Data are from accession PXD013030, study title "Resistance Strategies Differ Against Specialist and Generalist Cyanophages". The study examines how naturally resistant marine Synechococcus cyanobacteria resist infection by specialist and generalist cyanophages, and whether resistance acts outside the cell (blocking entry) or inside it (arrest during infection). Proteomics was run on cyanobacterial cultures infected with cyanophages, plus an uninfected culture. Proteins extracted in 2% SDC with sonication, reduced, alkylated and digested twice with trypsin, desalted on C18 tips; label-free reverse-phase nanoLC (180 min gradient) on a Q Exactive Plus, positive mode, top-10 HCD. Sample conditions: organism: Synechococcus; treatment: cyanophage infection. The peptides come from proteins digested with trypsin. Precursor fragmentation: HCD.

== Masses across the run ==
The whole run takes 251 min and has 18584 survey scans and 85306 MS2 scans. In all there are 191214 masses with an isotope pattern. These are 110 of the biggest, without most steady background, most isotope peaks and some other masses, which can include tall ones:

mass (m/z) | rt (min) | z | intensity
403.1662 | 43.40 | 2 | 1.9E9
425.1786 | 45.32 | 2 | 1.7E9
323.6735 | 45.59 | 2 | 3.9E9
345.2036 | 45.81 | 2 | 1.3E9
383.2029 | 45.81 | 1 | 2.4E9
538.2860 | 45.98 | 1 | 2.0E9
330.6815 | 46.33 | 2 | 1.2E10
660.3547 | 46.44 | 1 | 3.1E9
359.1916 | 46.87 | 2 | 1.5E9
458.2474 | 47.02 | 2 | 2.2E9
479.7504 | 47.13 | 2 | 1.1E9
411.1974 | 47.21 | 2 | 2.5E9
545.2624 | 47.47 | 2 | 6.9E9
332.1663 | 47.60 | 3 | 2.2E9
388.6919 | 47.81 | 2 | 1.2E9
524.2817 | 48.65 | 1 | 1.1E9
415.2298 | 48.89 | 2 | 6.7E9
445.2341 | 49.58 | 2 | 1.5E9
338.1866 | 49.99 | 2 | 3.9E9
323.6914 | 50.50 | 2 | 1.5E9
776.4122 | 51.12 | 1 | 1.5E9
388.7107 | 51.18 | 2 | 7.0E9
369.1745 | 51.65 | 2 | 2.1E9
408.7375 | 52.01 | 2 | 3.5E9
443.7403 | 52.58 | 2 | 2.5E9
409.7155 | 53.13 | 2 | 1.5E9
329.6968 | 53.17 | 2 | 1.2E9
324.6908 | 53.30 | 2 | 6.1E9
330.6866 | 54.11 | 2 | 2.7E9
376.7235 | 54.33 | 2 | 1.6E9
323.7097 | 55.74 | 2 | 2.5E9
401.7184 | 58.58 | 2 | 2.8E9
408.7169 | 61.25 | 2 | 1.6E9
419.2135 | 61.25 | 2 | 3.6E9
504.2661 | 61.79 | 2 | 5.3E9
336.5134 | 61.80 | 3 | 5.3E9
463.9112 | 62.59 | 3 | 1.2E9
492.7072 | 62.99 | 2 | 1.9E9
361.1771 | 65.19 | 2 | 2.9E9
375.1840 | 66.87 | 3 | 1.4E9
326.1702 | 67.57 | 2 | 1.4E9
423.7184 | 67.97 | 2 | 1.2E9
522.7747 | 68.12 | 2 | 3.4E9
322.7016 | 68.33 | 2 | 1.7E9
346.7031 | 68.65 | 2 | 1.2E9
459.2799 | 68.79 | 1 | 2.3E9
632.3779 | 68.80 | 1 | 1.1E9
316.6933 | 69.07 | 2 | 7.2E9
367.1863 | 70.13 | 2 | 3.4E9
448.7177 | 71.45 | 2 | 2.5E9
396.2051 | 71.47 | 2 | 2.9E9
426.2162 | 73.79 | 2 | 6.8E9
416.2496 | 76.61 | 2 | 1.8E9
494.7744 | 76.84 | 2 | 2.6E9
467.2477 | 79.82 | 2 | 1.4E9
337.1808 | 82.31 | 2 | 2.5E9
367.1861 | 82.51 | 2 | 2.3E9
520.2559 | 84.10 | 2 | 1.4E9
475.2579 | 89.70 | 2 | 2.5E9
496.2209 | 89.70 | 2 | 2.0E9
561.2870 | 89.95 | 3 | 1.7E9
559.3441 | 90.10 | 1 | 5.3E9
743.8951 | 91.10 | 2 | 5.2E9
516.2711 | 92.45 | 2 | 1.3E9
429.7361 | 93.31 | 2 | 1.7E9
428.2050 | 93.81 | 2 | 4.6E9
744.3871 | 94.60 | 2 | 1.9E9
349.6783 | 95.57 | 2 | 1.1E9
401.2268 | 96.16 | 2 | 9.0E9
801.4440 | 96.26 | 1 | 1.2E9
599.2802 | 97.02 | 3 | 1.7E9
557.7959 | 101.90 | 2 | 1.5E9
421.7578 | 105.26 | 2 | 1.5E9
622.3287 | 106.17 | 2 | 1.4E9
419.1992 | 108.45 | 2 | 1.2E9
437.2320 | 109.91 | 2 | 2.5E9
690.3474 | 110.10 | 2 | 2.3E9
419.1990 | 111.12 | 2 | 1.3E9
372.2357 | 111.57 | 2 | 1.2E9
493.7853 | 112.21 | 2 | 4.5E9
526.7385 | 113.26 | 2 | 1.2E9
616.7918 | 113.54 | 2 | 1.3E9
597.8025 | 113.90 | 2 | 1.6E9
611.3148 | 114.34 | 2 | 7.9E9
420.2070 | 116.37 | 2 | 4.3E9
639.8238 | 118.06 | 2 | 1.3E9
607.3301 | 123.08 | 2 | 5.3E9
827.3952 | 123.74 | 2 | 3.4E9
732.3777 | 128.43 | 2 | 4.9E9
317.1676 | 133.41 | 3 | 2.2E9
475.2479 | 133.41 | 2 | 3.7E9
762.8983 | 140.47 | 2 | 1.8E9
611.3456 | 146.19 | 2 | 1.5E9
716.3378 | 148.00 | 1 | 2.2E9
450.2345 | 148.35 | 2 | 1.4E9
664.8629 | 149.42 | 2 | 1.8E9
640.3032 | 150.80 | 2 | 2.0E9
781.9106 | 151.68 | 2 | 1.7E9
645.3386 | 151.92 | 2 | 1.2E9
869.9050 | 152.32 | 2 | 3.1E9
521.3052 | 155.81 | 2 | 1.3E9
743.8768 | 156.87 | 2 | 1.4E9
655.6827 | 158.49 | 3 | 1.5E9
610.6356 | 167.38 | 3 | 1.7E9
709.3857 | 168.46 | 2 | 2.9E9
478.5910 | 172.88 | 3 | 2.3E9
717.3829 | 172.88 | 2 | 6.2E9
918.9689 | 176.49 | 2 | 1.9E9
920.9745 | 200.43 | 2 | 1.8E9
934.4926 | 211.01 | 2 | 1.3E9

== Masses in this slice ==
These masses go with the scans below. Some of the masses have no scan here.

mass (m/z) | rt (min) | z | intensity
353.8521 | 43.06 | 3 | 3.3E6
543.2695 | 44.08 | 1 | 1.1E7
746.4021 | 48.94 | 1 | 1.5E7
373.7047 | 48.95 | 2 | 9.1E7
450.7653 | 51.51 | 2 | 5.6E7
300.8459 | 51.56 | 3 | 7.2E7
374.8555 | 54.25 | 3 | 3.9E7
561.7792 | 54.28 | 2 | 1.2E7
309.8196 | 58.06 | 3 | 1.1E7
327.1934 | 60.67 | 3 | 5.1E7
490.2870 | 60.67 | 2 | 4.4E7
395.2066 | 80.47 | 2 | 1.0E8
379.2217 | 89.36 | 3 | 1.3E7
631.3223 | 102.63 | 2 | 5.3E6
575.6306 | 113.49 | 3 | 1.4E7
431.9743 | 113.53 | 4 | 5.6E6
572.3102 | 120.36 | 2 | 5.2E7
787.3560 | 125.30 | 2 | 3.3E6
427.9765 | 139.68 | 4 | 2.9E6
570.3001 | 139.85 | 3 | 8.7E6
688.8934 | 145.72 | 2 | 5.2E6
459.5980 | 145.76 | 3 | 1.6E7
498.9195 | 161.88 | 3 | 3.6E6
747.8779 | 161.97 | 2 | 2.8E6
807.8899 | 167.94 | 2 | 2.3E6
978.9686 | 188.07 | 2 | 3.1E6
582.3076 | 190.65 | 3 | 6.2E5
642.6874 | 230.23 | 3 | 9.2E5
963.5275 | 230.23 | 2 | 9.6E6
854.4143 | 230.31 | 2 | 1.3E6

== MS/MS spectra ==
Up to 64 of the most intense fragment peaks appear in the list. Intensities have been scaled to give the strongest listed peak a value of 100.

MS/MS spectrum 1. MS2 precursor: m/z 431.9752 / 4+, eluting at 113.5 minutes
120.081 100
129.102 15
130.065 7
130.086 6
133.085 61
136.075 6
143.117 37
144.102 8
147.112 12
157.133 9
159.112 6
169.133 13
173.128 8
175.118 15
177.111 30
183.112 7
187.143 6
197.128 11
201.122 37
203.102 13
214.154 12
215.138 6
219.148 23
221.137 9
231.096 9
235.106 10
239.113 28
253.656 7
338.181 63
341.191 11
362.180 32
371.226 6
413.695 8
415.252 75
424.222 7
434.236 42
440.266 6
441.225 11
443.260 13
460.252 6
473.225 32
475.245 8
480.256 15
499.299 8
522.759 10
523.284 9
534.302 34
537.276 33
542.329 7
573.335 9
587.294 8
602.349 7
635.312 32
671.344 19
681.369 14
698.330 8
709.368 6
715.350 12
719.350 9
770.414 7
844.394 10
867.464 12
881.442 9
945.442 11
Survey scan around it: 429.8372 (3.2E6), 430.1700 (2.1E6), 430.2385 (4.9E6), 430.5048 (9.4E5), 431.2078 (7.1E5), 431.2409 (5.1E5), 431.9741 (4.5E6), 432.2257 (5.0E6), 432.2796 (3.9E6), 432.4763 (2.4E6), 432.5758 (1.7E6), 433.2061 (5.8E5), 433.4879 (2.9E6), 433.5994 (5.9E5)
Proposed peptide: THVPVFVTEQM(ox)VGHK
Confidence: very strong, 99%
Fragment ions: 147.112 (y1), 341.191 (y3), 587.294 (y5), 715.350 (y6), 844.394 (y7), 945.442 (y8), 473.225 (y8²⁺), 522.759 (y9²⁺), 239.113 (b2), 338.181 (b3), 534.302 (b5), 681.369 (b6), 129.102 (y1-H2O), 130.086 (y1-NH3), 698.330 (y6-NH3), 413.695 (y7-H2O²⁺), 881.442 (y8-CH4SO), 441.225 (y8-CH4SO²⁺), 443.260 (int. VPVF), 120.081 (F immonium)

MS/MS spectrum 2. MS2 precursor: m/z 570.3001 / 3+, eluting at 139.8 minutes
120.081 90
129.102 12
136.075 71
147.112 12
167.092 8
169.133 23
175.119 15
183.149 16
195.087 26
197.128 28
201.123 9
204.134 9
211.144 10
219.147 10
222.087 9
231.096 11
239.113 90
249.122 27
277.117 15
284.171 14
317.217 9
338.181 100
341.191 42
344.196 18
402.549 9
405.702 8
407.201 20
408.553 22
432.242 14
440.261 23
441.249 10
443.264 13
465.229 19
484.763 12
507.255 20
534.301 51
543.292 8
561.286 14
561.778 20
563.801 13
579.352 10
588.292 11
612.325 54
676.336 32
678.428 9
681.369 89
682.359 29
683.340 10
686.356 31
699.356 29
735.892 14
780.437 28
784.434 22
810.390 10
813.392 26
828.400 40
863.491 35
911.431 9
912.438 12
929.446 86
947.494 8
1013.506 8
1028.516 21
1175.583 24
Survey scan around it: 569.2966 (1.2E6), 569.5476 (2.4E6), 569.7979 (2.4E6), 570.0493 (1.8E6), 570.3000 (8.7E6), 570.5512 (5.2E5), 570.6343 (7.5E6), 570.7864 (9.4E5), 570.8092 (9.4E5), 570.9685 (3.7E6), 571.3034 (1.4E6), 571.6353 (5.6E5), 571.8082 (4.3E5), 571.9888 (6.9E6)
Compared with scan 1, the neutral mass is about 15.99 Da lighter. Shared peaks include that scan's b2, b3, b5, b6, y1 and y3. Moved by the same mass, divided by the ion's charge: that scan's y6 to 699.356, y7 to 828.400, y8 to 929.446, y8²⁺ to 465.229.
Proposed peptide: THVPVFVTEQMVGHK
Confidence: very strong, 99%
Fragment ions: 147.112 (y1), 284.171 (y2), 341.191 (y3), 440.261 (y4), 699.356 (y6), 828.400 (y7), 929.446 (y8), 465.229 (y8²⁺), 1028.516 (y9), 1175.583 (y10), 588.292 (y10²⁺), 686.356 (y12²⁺), 735.892 (y13²⁺), 239.113 (b2), 338.181 (b3), 534.301 (b5), 681.369 (b6), 780.437 (b7), 441.249 (b8²⁺), 129.102 (y1-H2O), 810.390 (y7-H2O), 405.702 (y7-H2O²⁺), 911.431 (y8-H2O), 432.242 (b8-H2O²⁺), 561.286 (b10-NH3²⁺), 676.336 (b12-NH3²⁺), 167.092 (int. GH-CO), 169.133 (int. VP-CO), 195.087 (int. GH), 197.128 (int. VP), 201.123 (int. VT), 231.096 (int. TE), 344.196 (int. PVF), 443.264 (int. VPVF), 120.081 (F immonium)

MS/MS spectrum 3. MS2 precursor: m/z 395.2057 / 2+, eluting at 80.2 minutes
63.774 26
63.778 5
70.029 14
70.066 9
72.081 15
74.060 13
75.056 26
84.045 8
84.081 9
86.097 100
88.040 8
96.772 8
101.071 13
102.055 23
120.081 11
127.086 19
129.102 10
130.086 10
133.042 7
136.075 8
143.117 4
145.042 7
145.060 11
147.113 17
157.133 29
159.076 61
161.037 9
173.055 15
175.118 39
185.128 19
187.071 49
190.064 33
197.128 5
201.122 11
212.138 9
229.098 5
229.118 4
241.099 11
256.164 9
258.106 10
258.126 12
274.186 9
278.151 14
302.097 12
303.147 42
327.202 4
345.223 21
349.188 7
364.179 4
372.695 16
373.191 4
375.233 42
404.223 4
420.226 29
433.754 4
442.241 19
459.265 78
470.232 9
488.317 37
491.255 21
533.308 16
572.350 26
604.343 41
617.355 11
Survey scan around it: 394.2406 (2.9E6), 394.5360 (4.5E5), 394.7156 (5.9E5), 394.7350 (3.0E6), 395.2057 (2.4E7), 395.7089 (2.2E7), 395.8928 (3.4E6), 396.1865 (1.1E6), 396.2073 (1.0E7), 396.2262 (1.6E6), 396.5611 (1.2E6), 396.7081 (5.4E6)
Proposed peptide: DGQ(deam)ITVR
Confidence: very strong, 99%
Fragment ions: 175.118 (y1), 274.186 (y2), 375.233 (y3), 488.317 (y4), 617.355 (y5), 173.055 (b2), 302.097 (b3), 88.040 (a1), 145.060 (a2), 72.081 (V immonium), 74.060 (T immonium), 86.097 (L/I immonium)

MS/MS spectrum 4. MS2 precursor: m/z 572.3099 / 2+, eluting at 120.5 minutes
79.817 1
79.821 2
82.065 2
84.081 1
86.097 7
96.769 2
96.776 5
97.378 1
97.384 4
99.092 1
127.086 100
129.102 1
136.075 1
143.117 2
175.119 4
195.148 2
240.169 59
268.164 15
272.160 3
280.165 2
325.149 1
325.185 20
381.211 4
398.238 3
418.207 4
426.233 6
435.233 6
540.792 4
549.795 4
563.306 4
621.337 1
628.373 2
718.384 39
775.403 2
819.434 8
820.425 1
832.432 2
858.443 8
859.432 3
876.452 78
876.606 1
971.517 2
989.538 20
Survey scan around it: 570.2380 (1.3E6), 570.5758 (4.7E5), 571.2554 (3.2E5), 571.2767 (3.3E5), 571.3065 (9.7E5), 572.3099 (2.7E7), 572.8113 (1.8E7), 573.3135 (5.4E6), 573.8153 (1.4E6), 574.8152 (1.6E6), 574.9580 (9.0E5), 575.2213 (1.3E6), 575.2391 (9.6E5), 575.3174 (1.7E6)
Proposed peptide: (cam)-PIGTPSVPYR
Confidence: moderate, 80%
Fragment ions: 175.119 (y1), 435.233 (y3), 621.337 (y5), 718.384 (y6), 819.434 (y7), 876.452 (y8), 989.538 (y9), 268.164 (b2), 325.185 (b3), 426.233 (b4), 418.207 (y3-NH3), 858.443 (y8-H2O), 859.432 (y8-NH3), 971.517 (y9-H2O), 127.086 (a1), 240.169 (a2), 398.238 (a4), 563.306 (precursor-H2O²⁺), 272.160 (int. IGT), 381.211 (int. PSVP), 86.097 (L/I immonium), 136.075 (Y immonium)

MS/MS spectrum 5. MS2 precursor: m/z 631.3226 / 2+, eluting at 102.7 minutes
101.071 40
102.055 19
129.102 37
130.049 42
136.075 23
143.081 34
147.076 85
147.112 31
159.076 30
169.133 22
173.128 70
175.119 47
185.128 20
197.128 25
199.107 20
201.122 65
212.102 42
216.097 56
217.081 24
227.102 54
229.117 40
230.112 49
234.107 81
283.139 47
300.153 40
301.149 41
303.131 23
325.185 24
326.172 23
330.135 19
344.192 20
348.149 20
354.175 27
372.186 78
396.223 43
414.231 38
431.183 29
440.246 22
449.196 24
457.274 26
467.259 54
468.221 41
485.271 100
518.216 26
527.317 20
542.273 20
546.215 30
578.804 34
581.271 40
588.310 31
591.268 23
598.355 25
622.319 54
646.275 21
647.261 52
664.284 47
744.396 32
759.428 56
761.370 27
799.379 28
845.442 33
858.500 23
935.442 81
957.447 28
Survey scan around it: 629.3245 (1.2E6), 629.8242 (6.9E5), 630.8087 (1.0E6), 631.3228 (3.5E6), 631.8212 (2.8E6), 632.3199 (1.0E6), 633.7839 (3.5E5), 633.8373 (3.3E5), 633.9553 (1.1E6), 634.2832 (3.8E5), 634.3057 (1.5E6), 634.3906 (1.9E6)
Proposed peptide: AASAALITNTNSQ
Confidence: very strong, 99%
Fragment ions: 147.076 (y1), 234.107 (y2), 348.149 (y3), 449.196 (y4), 664.284 (y6), 143.081 (b2), 230.112 (b3), 301.149 (b4), 372.186 (b5), 485.271 (b6), 598.355 (b7), 130.049 (y1-NH3), 216.097 (y2-H2O), 217.081 (y2-NH3), 431.183 (y4-H2O), 546.215 (y5-NH3), 646.275 (y6-H2O), 647.261 (y6-NH3), 212.102 (b3-H2O), 283.139 (b4-H2O), 354.175 (b5-H2O), 467.259 (b6-H2O), 344.192 (a5), 457.274 (a6), 622.319 (precursor-H2O²⁺), 159.076 (int. AS), 185.128 (int. AL), 303.131 (int. TNS), 101.071 (Q immonium)

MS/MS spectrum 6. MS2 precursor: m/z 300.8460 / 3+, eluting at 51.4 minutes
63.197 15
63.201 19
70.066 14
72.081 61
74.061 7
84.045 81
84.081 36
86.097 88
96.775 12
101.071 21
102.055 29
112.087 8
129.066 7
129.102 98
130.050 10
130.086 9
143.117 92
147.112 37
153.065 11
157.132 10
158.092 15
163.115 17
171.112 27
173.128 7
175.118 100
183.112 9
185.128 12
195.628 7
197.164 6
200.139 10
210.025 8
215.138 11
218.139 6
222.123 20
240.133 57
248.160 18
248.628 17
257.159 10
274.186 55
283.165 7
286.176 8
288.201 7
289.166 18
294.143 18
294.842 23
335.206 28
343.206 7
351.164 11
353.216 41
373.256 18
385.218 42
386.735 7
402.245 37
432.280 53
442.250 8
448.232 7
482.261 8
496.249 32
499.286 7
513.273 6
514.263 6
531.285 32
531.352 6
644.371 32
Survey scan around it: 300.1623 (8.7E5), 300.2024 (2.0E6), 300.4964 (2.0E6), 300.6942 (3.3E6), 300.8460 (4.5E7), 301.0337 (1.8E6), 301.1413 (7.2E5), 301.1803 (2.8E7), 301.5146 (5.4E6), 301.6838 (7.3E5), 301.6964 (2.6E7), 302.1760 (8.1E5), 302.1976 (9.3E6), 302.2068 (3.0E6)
Proposed peptide: GAKLELNR
Confidence: very strong, 99%
Fragment ions: 175.118 (y1), 402.245 (y3), 531.285 (y4), 644.371 (y5), 386.735 (y6²⁺), 129.066 (b2), 257.159 (b3), 499.286 (b5), 158.092 (y1-NH3), 385.218 (y3-NH3), 513.273 (y4-H2O), 514.263 (y4-NH3), 240.133 (b3-NH3), 353.216 (b4-NH3), 482.261 (b5-NH3), 101.071 (a2), 294.842 (precursor-H2O³⁺), 84.045 (E-H2O immonium), 84.081 (K-NH3 immonium), 86.097 (L/I immonium), 102.055 (E immonium), 112.087 (R-NH3 immonium)

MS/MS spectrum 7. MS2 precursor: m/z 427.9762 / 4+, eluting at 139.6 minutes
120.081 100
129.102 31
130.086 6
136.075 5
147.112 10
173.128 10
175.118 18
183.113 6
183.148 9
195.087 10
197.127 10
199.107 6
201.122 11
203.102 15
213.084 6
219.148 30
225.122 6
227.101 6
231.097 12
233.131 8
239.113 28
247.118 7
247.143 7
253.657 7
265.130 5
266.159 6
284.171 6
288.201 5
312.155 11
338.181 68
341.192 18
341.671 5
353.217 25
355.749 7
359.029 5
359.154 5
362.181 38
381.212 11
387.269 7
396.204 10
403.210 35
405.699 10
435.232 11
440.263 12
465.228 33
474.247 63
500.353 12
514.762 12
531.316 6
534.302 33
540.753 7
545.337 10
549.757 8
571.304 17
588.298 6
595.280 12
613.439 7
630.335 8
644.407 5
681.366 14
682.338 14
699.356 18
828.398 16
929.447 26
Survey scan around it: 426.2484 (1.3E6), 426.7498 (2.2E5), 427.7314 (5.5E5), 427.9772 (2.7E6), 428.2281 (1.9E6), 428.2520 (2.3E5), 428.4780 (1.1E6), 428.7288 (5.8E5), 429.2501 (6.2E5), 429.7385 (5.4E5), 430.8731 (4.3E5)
Same neutral mass as scan 2, in a different charge state and at about the same time. Recurring here: that scan's y2, y3, y4, y6, y7, y8, y8²⁺ and y10²⁺.
Proposed peptide: THVPVFVTEQMVGHK
Confidence: very strong, 99%
Fragment ions: 147.112 (y1), 284.171 (y2), 341.192 (y3), 440.263 (y4), 571.304 (y5), 699.356 (y6), 828.398 (y7), 929.447 (y8), 465.228 (y8²⁺), 514.762 (y9²⁺), 588.298 (y10²⁺), 239.113 (b2), 338.181 (b3), 435.232 (b4), 534.302 (b5), 681.366 (b6), 129.102 (y1-H2O), 130.086 (y1-NH3), 266.159 (y2-H2O), 682.338 (y6-NH3), 341.671 (y6-NH3²⁺), 405.699 (y7-H2O²⁺), 173.128 (int. VT-CO), 183.113 (int. VT-H2O), 195.087 (int. GH), 197.127 (int. VP), 201.122 (int. VT), 203.102 (int. TE-CO), 213.084 (int. TE-H2O), 219.148 (int. VF-CO), 231.097 (int. TE), 247.143 (int. VF), 359.154 (int. TEQ), 120.081 (F immonium)

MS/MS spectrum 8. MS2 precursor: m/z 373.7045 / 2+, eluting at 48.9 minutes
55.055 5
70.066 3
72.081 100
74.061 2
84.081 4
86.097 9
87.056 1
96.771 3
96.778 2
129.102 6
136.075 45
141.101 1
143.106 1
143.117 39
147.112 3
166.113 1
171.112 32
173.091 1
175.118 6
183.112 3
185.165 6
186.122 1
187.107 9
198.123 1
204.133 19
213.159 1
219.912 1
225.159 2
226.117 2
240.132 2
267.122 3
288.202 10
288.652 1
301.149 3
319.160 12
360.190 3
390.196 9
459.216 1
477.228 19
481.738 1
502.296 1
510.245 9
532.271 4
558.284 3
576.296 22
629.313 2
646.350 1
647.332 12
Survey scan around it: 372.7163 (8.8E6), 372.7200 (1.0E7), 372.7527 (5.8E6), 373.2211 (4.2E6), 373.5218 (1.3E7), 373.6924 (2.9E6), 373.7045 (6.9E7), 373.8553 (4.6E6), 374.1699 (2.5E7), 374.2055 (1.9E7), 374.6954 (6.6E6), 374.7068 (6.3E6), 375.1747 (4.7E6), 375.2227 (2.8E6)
Proposed peptide: VAVSAN(deam)GK
Confidence: very strong, 99%
Fragment ions: 147.112 (y1), 204.133 (y2), 319.160 (y3), 390.196 (y4), 477.228 (y5), 576.296 (y6), 288.652 (y6²⁺), 647.332 (y7), 171.112 (b2), 129.102 (y1-H2O), 186.122 (y2-H2O), 187.107 (y2-NH3), 301.149 (y3-H2O), 459.216 (y5-H2O), 558.284 (y6-H2O), 143.117 (a2), 72.081 (V immonium), 84.081 (K-NH3 immonium)

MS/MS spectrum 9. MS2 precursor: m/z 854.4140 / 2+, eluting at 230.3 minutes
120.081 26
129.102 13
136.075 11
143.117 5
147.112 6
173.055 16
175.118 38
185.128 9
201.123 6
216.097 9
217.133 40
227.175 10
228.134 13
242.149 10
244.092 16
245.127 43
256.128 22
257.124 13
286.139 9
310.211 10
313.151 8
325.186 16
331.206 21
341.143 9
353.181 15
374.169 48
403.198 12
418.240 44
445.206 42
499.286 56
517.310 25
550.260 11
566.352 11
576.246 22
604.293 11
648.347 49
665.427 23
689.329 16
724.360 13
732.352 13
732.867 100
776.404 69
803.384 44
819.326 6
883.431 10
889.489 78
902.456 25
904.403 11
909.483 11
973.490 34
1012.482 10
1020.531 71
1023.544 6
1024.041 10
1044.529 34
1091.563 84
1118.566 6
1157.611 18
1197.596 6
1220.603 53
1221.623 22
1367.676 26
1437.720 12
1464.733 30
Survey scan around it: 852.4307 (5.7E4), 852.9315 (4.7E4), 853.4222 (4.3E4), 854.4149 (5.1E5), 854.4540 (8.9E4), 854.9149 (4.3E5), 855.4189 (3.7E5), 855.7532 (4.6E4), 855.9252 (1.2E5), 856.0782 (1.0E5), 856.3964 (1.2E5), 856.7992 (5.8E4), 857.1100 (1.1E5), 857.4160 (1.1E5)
Proposed peptide: DGAPFEAMLQMVSGVR
Confidence: very strong, 99%
Fragment ions: 175.118 (y1), 331.206 (y3), 418.240 (y4), 517.310 (y5), 648.347 (y6), 776.404 (y7), 889.489 (y8), 1020.531 (y9), 1091.563 (y10), 1220.603 (y11), 1367.676 (y12), 1464.733 (y13), 732.867 (y13²⁺), 173.055 (b2), 244.092 (b3), 341.143 (b4), 819.326 (b8), 724.360 (y13-NH3²⁺), 216.097 (a3), 313.151 (a4), 217.133 (int. PF-CO), 242.149 (int. LQ), 245.127 (int. PF), 374.169 (int. PFE), 445.206 (int. APFE), 576.246 (int. PFEAM), 689.329 (int. PFEAML), 120.081 (F immonium)

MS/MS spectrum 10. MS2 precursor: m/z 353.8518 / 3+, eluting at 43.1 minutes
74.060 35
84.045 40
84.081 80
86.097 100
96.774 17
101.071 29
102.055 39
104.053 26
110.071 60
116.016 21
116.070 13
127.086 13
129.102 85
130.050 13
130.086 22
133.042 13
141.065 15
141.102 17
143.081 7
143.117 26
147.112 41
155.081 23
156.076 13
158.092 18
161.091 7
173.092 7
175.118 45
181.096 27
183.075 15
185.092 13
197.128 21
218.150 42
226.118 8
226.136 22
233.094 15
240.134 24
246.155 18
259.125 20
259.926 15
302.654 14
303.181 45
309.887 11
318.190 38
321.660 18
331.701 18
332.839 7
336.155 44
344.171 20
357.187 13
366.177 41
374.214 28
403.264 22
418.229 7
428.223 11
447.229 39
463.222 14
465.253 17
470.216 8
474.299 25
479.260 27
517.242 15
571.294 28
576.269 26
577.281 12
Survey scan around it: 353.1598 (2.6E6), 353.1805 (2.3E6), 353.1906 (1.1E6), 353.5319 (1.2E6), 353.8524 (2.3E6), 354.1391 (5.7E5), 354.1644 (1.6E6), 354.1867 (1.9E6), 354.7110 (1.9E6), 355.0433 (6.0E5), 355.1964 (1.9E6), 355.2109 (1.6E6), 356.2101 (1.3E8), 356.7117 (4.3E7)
Proposed peptide: (cam)-QAAKDAAEAK
Confidence: very weak, 25%
Runners-up: QAAK(cam)DAAEAK [very weak, 25%]; QAAKD(cam)AAEAK [very weak, 5%]
Fragment ions under the best match: 147.112 (y1), 74.060 (y1²⁺), 218.150 (y2), 418.229 (y4), 302.654 (y6²⁺), 571.294 (b5), 321.660 (b6²⁺), 357.187 (b7²⁺), 129.102 (y1-H2O), 130.086 (y1-NH3), 158.092 (a1), 84.045 (E-H2O immonium), 84.081 (K-NH3 immonium), 101.071 (Q immonium), 102.055 (E immonium)

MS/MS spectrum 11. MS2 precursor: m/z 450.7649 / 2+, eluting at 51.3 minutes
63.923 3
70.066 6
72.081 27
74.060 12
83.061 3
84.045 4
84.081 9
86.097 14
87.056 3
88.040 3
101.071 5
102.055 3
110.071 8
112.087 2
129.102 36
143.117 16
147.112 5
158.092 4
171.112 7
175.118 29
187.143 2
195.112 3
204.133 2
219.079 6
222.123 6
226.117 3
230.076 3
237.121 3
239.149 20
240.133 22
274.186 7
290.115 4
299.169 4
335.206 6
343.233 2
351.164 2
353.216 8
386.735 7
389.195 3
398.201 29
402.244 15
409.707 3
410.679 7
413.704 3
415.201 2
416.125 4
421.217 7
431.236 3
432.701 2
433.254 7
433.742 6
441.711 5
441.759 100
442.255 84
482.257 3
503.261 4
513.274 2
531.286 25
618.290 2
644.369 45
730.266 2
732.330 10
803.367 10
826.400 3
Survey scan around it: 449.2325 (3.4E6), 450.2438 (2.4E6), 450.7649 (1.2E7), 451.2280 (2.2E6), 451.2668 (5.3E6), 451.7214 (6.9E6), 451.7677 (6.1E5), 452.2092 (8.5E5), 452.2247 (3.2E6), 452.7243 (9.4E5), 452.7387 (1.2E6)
The same neutral mass as scan 6, in a different charge state and at about the same time. Shared peaks include scan 6's y1, y3, y4, y5 and y6²⁺.
Proposed peptide: GAKLELNR
Confidence: very strong, 98%
Fragment ions: 175.118 (y1), 402.244 (y3), 531.286 (y4), 644.369 (y5), 386.735 (y6²⁺), 158.092 (y1-NH3), 513.274 (y4-H2O), 239.149 (b3-H2O), 240.133 (b3-NH3), 353.216 (b4-NH3), 482.257 (b5-NH3), 101.071 (a2), 441.759 (precursor-H2O²⁺), 442.255 (precursor-NH3²⁺), 84.045 (E-H2O immonium), 84.081 (K-NH3 immonium), 86.097 (L/I immonium), 87.056 (N immonium), 102.055 (E immonium), 112.087 (R-NH3 immonium)

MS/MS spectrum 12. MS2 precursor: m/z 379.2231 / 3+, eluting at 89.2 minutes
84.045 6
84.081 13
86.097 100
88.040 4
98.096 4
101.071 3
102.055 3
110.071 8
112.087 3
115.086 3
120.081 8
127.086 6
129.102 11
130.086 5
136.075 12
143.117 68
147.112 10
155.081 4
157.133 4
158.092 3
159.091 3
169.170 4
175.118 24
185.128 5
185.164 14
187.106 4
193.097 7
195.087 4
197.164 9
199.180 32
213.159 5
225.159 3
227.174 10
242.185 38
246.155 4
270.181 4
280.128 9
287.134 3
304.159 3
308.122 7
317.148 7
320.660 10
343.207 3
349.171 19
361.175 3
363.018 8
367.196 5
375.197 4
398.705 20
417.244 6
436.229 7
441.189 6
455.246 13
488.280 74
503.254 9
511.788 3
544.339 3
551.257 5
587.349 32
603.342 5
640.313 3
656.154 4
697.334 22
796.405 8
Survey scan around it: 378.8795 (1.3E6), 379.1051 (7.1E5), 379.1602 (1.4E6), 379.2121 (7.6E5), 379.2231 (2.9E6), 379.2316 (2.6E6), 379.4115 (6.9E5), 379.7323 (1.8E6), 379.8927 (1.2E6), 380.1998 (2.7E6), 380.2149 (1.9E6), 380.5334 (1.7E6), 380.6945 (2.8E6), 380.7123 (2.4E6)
Proposed peptide: LLIVGHQAER
Confidence: very strong, 99%
Fragment ions: 175.118 (y1), 304.159 (y2), 375.197 (y3), 503.254 (y4), 640.313 (y5), 320.660 (y5²⁺), 697.334 (y6), 349.171 (y6²⁺), 796.405 (y7), 398.705 (y7²⁺), 455.246 (y8²⁺), 511.788 (y9²⁺), 227.174 (b2), 158.092 (y1-NH3), 287.134 (y2-NH3), 199.180 (a2), 270.181 (int. IVG), 84.045 (E-H2O immonium), 86.097 (L/I immonium), 101.071 (Q immonium), 102.055 (E immonium), 110.071 (H immonium), 112.087 (R-NH3 immonium)

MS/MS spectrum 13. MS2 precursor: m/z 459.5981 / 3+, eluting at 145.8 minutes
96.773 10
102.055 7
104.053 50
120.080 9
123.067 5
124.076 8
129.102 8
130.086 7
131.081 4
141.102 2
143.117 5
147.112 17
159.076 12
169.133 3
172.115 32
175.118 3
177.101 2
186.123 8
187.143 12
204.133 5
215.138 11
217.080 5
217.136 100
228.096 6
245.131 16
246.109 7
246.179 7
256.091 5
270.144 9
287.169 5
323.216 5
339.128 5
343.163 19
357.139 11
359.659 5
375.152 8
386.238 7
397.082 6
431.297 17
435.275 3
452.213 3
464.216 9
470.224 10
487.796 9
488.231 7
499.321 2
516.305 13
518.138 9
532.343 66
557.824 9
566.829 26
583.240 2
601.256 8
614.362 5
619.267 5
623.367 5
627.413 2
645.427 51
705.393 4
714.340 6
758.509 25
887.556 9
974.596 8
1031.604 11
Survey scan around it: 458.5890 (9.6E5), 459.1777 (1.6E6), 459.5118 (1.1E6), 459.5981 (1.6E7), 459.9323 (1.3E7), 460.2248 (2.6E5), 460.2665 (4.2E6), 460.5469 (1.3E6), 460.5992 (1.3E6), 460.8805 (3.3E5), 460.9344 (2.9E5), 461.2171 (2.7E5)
Proposed peptide: MLTGTDLLTK(cam)VK
Confidence: strong, 90%
Fragment ions: 147.112 (y1), 246.179 (y2), 431.297 (y3), 532.343 (y4), 645.427 (y5), 323.216 (y5²⁺), 758.509 (y6), 487.796 (y8²⁺), 1031.604 (y9), 516.305 (y9²⁺), 566.829 (y10²⁺), 623.367 (y11²⁺), 245.131 (b2), 619.267 (b6), 129.102 (y1-H2O), 130.086 (y1-NH3), 627.413 (y5-H2O), 557.824 (y10-H2O²⁺), 614.362 (y11-H2O²⁺), 601.256 (b6-H2O), 714.340 (b7-H2O), 217.136 (a2), 131.081 (int. TG-CO), 159.076 (int. TG), 187.143 (int. LT-CO), 215.138 (int. LT), 217.080 (int. TD), 287.169 (int. TK(cam)), 375.152 (int. TGTD), 386.238 (int. TK(cam)V), 499.321 (int. LTK(cam)V), 104.053 (M immonium)

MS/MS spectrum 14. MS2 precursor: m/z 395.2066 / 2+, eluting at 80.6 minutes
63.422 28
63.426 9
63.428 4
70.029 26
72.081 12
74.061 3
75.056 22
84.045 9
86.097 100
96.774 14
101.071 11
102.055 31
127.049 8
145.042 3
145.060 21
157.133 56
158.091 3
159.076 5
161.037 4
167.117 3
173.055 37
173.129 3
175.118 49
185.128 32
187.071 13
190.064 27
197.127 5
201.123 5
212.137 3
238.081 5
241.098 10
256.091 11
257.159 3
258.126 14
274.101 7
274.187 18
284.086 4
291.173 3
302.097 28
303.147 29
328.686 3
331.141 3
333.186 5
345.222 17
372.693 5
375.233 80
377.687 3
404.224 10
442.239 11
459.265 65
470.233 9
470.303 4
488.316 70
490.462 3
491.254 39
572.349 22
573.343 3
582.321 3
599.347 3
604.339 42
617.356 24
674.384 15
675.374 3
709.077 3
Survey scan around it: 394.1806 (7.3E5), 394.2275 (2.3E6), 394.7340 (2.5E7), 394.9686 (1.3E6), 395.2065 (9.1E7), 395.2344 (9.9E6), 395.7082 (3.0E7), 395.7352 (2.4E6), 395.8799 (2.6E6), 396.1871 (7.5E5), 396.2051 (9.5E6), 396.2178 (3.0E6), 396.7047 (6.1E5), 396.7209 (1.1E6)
Same precursor as scan 3 and at about the same time. Recurring here: scan 3's b2, b3, y1, y2, y3, y4 and y5.
Proposed peptide: DGQ(deam)ITVR
Confidence: very strong, 99%
Fragment ions: 175.118 (y1), 274.187 (y2), 375.233 (y3), 488.316 (y4), 617.356 (y5), 674.384 (y6), 173.055 (b2), 302.097 (b3), 158.091 (y1-NH3), 257.159 (y2-NH3), 470.303 (y4-H2O), 599.347 (y5-H2O), 328.686 (y6-H2O²⁺), 284.086 (b3-H2O), 145.060 (a2), 274.101 (a3), 159.076 (int. GQ(deam)-CO), 173.129 (int. TV-CO), 187.071 (int. GQ(deam)), 201.123 (int. TV), 72.081 (V immonium), 74.061 (T immonium), 86.097 (L/I immonium)

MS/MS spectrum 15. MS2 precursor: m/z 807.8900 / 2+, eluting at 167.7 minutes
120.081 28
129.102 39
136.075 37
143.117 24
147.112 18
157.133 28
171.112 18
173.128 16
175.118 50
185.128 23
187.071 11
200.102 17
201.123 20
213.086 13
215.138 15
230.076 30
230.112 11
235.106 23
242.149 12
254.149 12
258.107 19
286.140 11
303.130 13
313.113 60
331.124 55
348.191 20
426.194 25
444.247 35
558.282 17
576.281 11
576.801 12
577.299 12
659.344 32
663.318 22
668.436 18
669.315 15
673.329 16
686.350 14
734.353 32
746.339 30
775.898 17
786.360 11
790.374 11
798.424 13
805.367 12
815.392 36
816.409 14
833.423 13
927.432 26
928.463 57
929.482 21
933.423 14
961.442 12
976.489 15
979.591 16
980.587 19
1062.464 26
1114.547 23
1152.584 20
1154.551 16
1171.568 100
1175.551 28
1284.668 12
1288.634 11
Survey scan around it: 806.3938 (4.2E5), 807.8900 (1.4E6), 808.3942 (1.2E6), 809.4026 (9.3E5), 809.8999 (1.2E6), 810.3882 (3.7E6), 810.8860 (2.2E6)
Proposed peptide: DNTIGWLEQNPEAK
Confidence: very strong, 99%
Fragment ions: 147.112 (y1), 444.247 (y4), 558.282 (y5), 686.350 (y6), 815.392 (y7), 928.463 (y8), 1114.547 (y9), 1171.568 (y10), 1284.668 (y11), 230.076 (b2), 331.124 (b3), 129.102 (y1-H2O), 201.123 (y2-NH3), 669.315 (y6-NH3), 1154.551 (y10-NH3), 313.113 (b3-H2O), 426.194 (b4-H2O), 303.130 (a3)

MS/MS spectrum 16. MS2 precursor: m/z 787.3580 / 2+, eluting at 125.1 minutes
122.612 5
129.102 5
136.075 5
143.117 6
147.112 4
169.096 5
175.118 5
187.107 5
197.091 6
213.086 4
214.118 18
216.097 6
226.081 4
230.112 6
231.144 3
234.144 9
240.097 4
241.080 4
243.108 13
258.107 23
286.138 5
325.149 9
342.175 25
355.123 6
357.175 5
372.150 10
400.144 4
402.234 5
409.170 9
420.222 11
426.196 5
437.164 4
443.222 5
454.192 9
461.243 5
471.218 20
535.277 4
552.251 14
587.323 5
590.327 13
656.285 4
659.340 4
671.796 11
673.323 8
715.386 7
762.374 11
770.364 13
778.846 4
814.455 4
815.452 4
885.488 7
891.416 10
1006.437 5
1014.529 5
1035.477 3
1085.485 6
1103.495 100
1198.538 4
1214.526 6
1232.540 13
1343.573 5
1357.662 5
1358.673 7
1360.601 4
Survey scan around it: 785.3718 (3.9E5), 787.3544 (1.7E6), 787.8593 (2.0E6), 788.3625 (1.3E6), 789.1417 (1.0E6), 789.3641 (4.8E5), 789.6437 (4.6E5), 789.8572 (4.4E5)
Proposed peptide: VNQEPDEGDGLWSK
Confidence: very strong, 99%
Fragment ions: 147.112 (y1), 234.144 (y2), 420.222 (y3), 590.327 (y5), 762.374 (y7), 891.416 (y8), 1006.437 (y9), 1103.495 (y10), 552.251 (y10²⁺), 1232.540 (y11), 1360.601 (y12), 214.118 (b2), 342.175 (b3), 471.218 (b4), 129.102 (y1-H2O), 1085.485 (y10-H2O), 1214.526 (y11-H2O), 1343.573 (y12-NH3), 671.796 (y12-H2O²⁺), 197.091 (b2-NH3), 325.149 (b3-NH3), 454.192 (b4-NH3), 443.222 (a4), 778.846 (precursor-NH3²⁺), 213.086 (int. PD), 230.112 (int. QE-CO), 240.097 (int. QE-H2O), 243.108 (int. NQ), 258.107 (int. QE), 286.138 (int. DGL), 372.150 (int. NQE)

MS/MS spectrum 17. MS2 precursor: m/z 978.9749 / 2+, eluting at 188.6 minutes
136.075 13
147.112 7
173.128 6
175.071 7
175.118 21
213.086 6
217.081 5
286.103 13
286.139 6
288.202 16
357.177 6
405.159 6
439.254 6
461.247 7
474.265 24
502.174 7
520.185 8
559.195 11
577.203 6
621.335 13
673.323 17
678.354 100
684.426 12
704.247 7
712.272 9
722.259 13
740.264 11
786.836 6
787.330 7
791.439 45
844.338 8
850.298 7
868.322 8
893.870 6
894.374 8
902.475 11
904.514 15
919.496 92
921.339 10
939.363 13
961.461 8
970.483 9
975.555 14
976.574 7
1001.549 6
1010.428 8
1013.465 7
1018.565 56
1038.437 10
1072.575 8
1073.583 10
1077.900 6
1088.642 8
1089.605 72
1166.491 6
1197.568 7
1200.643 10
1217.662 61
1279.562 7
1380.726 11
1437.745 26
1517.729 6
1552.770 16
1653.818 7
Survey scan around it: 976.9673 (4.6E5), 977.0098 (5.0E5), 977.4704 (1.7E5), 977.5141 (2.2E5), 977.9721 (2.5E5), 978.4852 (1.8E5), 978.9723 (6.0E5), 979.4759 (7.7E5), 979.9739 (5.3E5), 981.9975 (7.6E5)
Proposed peptide: SSETDGYQAVQIGFGEIR
Confidence: strong, 90%
Fragment ions: 175.118 (y1), 288.202 (y2), 474.265 (y4), 621.335 (y5), 678.354 (y6), 791.439 (y7), 919.496 (y8), 1018.565 (y9), 1089.605 (y10), 1217.662 (y11), 1380.726 (y12), 1437.745 (y13), 1552.770 (y14), 1653.818 (y15), 175.071 (b2), 405.159 (b4), 520.185 (b5), 577.203 (b6), 740.264 (b7), 868.322 (b8), 939.363 (b9), 1038.437 (b10), 1166.491 (b11), 1279.562 (b12), 902.475 (y8-NH3), 1001.549 (y9-NH3), 1072.575 (y10-NH3), 1200.643 (y11-NH3), 286.103 (b3-H2O), 502.174 (b5-H2O), 559.195 (b6-H2O), 722.259 (b7-H2O), 712.272 (a7), 217.081 (int. SE), 136.075 (Y immonium), 1073.583 (y10-NH3 M+1)

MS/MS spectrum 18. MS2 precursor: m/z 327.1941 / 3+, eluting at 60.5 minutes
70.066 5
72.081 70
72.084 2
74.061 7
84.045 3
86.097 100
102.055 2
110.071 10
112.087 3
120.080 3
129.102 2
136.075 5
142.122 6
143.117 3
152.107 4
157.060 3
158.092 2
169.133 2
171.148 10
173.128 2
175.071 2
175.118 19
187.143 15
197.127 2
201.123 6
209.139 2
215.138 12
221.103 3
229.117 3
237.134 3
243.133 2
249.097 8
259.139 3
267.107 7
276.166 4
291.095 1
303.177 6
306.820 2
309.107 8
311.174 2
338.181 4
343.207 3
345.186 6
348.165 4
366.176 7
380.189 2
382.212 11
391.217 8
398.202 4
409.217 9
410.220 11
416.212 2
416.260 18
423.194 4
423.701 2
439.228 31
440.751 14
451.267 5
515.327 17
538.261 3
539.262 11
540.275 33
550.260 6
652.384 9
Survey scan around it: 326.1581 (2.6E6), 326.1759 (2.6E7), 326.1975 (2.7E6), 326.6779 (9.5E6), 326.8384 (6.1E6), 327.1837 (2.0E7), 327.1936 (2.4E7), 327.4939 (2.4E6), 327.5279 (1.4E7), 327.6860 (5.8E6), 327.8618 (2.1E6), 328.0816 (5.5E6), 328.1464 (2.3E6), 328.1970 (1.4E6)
Proposed peptide: VVEHVIQR
Confidence: very strong, 99%
Fragment ions: 175.118 (y1), 303.177 (y2), 416.260 (y3), 515.327 (y4), 652.384 (y5), 391.217 (y6²⁺), 440.751 (y7²⁺), 158.092 (y1-NH3), 382.212 (y6-H2O²⁺), 171.148 (a2), 201.123 (int. VE-CO), 209.139 (int. HV-CO), 229.117 (int. VE), 237.134 (int. HV), 249.097 (int. EH-H2O), 267.107 (int. EH), 348.165 (int. VEH-H2O), 366.176 (int. VEH), 72.081 (V immonium), 84.045 (E-H2O immonium), 86.097 (L/I immonium), 102.055 (E immonium), 110.071 (H immonium), 112.087 (R-NH3 immonium)

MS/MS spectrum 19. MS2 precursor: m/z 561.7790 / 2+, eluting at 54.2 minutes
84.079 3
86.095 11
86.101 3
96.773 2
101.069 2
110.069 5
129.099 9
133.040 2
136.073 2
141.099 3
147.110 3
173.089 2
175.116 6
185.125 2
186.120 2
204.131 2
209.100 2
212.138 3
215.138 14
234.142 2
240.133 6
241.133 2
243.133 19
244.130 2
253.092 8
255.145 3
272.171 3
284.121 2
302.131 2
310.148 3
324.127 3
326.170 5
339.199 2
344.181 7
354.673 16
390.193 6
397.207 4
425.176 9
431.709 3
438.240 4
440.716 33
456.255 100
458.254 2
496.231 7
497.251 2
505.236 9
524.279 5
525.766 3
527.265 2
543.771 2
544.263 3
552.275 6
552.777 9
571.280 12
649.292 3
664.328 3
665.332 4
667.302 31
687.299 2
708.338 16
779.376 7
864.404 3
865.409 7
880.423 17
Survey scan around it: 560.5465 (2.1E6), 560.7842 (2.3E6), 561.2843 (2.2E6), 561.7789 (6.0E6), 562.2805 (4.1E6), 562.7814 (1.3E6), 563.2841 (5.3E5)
Proposed peptide: LQ(deam)TGFDERR
Confidence: strong, 95%
Fragment ions: 175.116 (y1), 779.376 (y6), 390.193 (y6²⁺), 880.423 (y7), 440.716 (y7²⁺), 505.236 (y8²⁺), 243.133 (b2), 344.181 (b3), 431.709 (y7-H2O²⁺), 496.231 (y8-H2O²⁺), 326.170 (b3-H2O), 215.138 (a2), 552.777 (precursor-H2O²⁺), 86.095 (L/I immonium)

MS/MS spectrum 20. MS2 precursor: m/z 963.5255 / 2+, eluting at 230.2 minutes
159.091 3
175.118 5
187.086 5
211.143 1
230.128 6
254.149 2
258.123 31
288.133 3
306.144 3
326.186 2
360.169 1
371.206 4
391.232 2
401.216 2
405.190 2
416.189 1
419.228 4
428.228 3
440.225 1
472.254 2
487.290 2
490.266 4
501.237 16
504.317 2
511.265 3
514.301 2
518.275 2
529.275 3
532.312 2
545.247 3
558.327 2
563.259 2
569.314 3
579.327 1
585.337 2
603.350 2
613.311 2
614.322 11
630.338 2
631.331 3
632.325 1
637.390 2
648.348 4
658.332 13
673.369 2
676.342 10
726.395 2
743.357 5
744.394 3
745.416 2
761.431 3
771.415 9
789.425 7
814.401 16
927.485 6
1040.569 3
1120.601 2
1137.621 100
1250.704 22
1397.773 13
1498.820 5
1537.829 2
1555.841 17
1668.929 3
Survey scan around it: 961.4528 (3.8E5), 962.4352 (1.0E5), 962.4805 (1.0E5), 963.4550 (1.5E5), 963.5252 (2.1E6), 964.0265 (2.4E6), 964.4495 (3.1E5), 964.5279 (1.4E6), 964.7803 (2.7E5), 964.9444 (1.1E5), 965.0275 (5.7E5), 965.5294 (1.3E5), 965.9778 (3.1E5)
Proposed peptide: AWIGTFLPLIAELPNDR
Confidence: very strong, 99%
Fragment ions: 175.118 (y1), 501.237 (y4), 614.322 (y5), 814.401 (y7), 927.485 (y8), 1040.569 (y9), 1137.621 (y10), 569.314 (y10²⁺), 1250.704 (y11), 1397.773 (y12), 1498.820 (y13), 1555.841 (y14), 1668.929 (y15), 258.123 (b2), 371.206 (b3), 428.228 (b4), 529.275 (b5), 676.342 (b6), 789.425 (b7), 1120.601 (y10-NH3), 1537.829 (y14-H2O), 511.265 (b5-H2O), 658.332 (b6-H2O), 771.415 (b7-H2O), 230.128 (a2), 648.348 (a6), 761.431 (a7), 211.143 (int. LP), 288.133 (int. GTF-H2O), 306.144 (int. GTF), 419.228 (int. IGTF), 637.390 (int. PLIAEL), 159.091 (W immonium)

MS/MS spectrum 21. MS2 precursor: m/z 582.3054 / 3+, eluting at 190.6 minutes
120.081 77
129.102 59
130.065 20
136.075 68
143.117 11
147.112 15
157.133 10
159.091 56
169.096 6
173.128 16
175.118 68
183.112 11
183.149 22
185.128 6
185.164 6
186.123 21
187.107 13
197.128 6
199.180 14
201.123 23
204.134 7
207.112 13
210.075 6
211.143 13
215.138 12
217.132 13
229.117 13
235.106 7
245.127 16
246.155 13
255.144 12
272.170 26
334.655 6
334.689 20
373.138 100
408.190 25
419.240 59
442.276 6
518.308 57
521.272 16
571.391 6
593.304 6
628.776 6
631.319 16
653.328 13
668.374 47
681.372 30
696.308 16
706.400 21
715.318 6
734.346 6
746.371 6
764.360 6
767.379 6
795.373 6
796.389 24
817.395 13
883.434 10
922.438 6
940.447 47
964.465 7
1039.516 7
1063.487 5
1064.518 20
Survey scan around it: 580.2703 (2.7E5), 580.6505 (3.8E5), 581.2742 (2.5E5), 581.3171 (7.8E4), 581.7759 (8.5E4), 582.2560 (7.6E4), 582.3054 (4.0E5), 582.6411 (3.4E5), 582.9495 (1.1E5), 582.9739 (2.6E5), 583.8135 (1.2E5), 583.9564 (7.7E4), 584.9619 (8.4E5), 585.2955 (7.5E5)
Proposed peptide: GKPFYLVGSDYVFPR
Confidence: very strong, 99%
Fragment ions: 175.118 (y1), 272.170 (y2), 419.240 (y3), 518.308 (y4), 681.372 (y5), 796.389 (y6), 883.434 (y7), 940.447 (y8), 1039.516 (y9), 186.123 (b2), 593.304 (b5), 706.400 (b6), 255.144 (y2-NH3), 922.438 (y8-H2O), 169.096 (b2-NH3), 207.112 (b4-NH3²⁺), 217.132 (int. PF-CO), 245.127 (int. PF), 408.190 (int. PFY), 521.272 (int. PFYL), 120.081 (F immonium), 136.075 (Y immonium)

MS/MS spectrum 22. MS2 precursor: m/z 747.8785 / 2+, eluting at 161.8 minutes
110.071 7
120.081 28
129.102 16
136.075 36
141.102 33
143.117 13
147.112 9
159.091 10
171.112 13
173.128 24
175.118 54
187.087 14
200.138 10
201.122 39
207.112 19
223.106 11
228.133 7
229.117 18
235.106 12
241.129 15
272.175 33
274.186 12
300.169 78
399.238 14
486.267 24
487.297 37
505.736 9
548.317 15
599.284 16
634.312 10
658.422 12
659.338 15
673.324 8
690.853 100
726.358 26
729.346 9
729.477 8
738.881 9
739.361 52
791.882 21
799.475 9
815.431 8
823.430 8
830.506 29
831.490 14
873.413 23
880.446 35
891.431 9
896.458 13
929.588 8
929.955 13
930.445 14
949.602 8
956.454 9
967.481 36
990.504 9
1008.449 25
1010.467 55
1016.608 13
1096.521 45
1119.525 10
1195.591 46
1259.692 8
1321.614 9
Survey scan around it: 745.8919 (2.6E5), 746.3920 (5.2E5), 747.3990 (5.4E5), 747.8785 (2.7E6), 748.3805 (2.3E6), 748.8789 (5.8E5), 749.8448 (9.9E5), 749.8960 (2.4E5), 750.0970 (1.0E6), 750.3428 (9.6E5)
Proposed peptide: LWVESGSSTPYLR
Confidence: very strong, 99%
Fragment ions: 175.118 (y1), 548.317 (y4), 823.430 (y7), 880.446 (y8), 967.481 (y9), 1096.521 (y10), 1195.591 (y11), 300.169 (b2), 399.238 (b3), 272.175 (a2), 738.881 (precursor-H2O²⁺), 739.361 (precursor-NH3²⁺), 136.075 (Y immonium), 159.091 (W immonium)

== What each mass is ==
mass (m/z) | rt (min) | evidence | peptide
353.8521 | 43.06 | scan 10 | (cam)-QAAKDAAEAK (only a guess)
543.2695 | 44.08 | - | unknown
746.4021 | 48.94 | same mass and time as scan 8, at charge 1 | VAVSAN(deam)GK
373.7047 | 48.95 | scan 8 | VAVSAN(deam)GK
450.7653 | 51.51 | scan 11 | GAKLELNR
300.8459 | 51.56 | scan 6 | GAKLELNR
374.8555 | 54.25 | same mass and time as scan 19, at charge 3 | LQ(deam)TGFDERR
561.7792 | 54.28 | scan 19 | LQ(deam)TGFDERR
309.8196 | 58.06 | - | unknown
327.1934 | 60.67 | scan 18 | VVEHVIQR
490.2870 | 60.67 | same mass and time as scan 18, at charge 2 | VVEHVIQR
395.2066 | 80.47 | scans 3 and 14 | DGQ(deam)ITVR
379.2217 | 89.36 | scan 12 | LLIVGHQAER
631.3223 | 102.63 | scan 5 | AASAALITNTNSQ
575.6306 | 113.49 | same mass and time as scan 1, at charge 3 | THVPVFVTEQM(ox)VGHK
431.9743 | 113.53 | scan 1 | THVPVFVTEQM(ox)VGHK
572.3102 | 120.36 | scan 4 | (cam)-PIGTPSVPYR (uncertain)
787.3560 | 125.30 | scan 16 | VNQEPDEGDGLWSK
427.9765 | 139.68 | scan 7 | THVPVFVTEQMVGHK
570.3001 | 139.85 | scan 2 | THVPVFVTEQMVGHK
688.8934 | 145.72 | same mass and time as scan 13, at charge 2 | MLTGTDLLTK(cam)VK
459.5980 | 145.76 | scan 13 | MLTGTDLLTK(cam)VK
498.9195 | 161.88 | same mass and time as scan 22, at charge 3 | LWVESGSSTPYLR
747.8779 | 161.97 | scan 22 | LWVESGSSTPYLR
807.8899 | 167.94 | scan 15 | DNTIGWLEQNPEAK
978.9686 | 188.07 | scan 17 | SSETDGYQAVQIGFGEIR
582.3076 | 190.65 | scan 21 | GKPFYLVGSDYVFPR
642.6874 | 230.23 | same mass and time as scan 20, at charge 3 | AWIGTFLPLIAELPNDR
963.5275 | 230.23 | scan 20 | AWIGTFLPLIAELPNDR
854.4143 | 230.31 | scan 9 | DGAPFEAMLQMVSGVR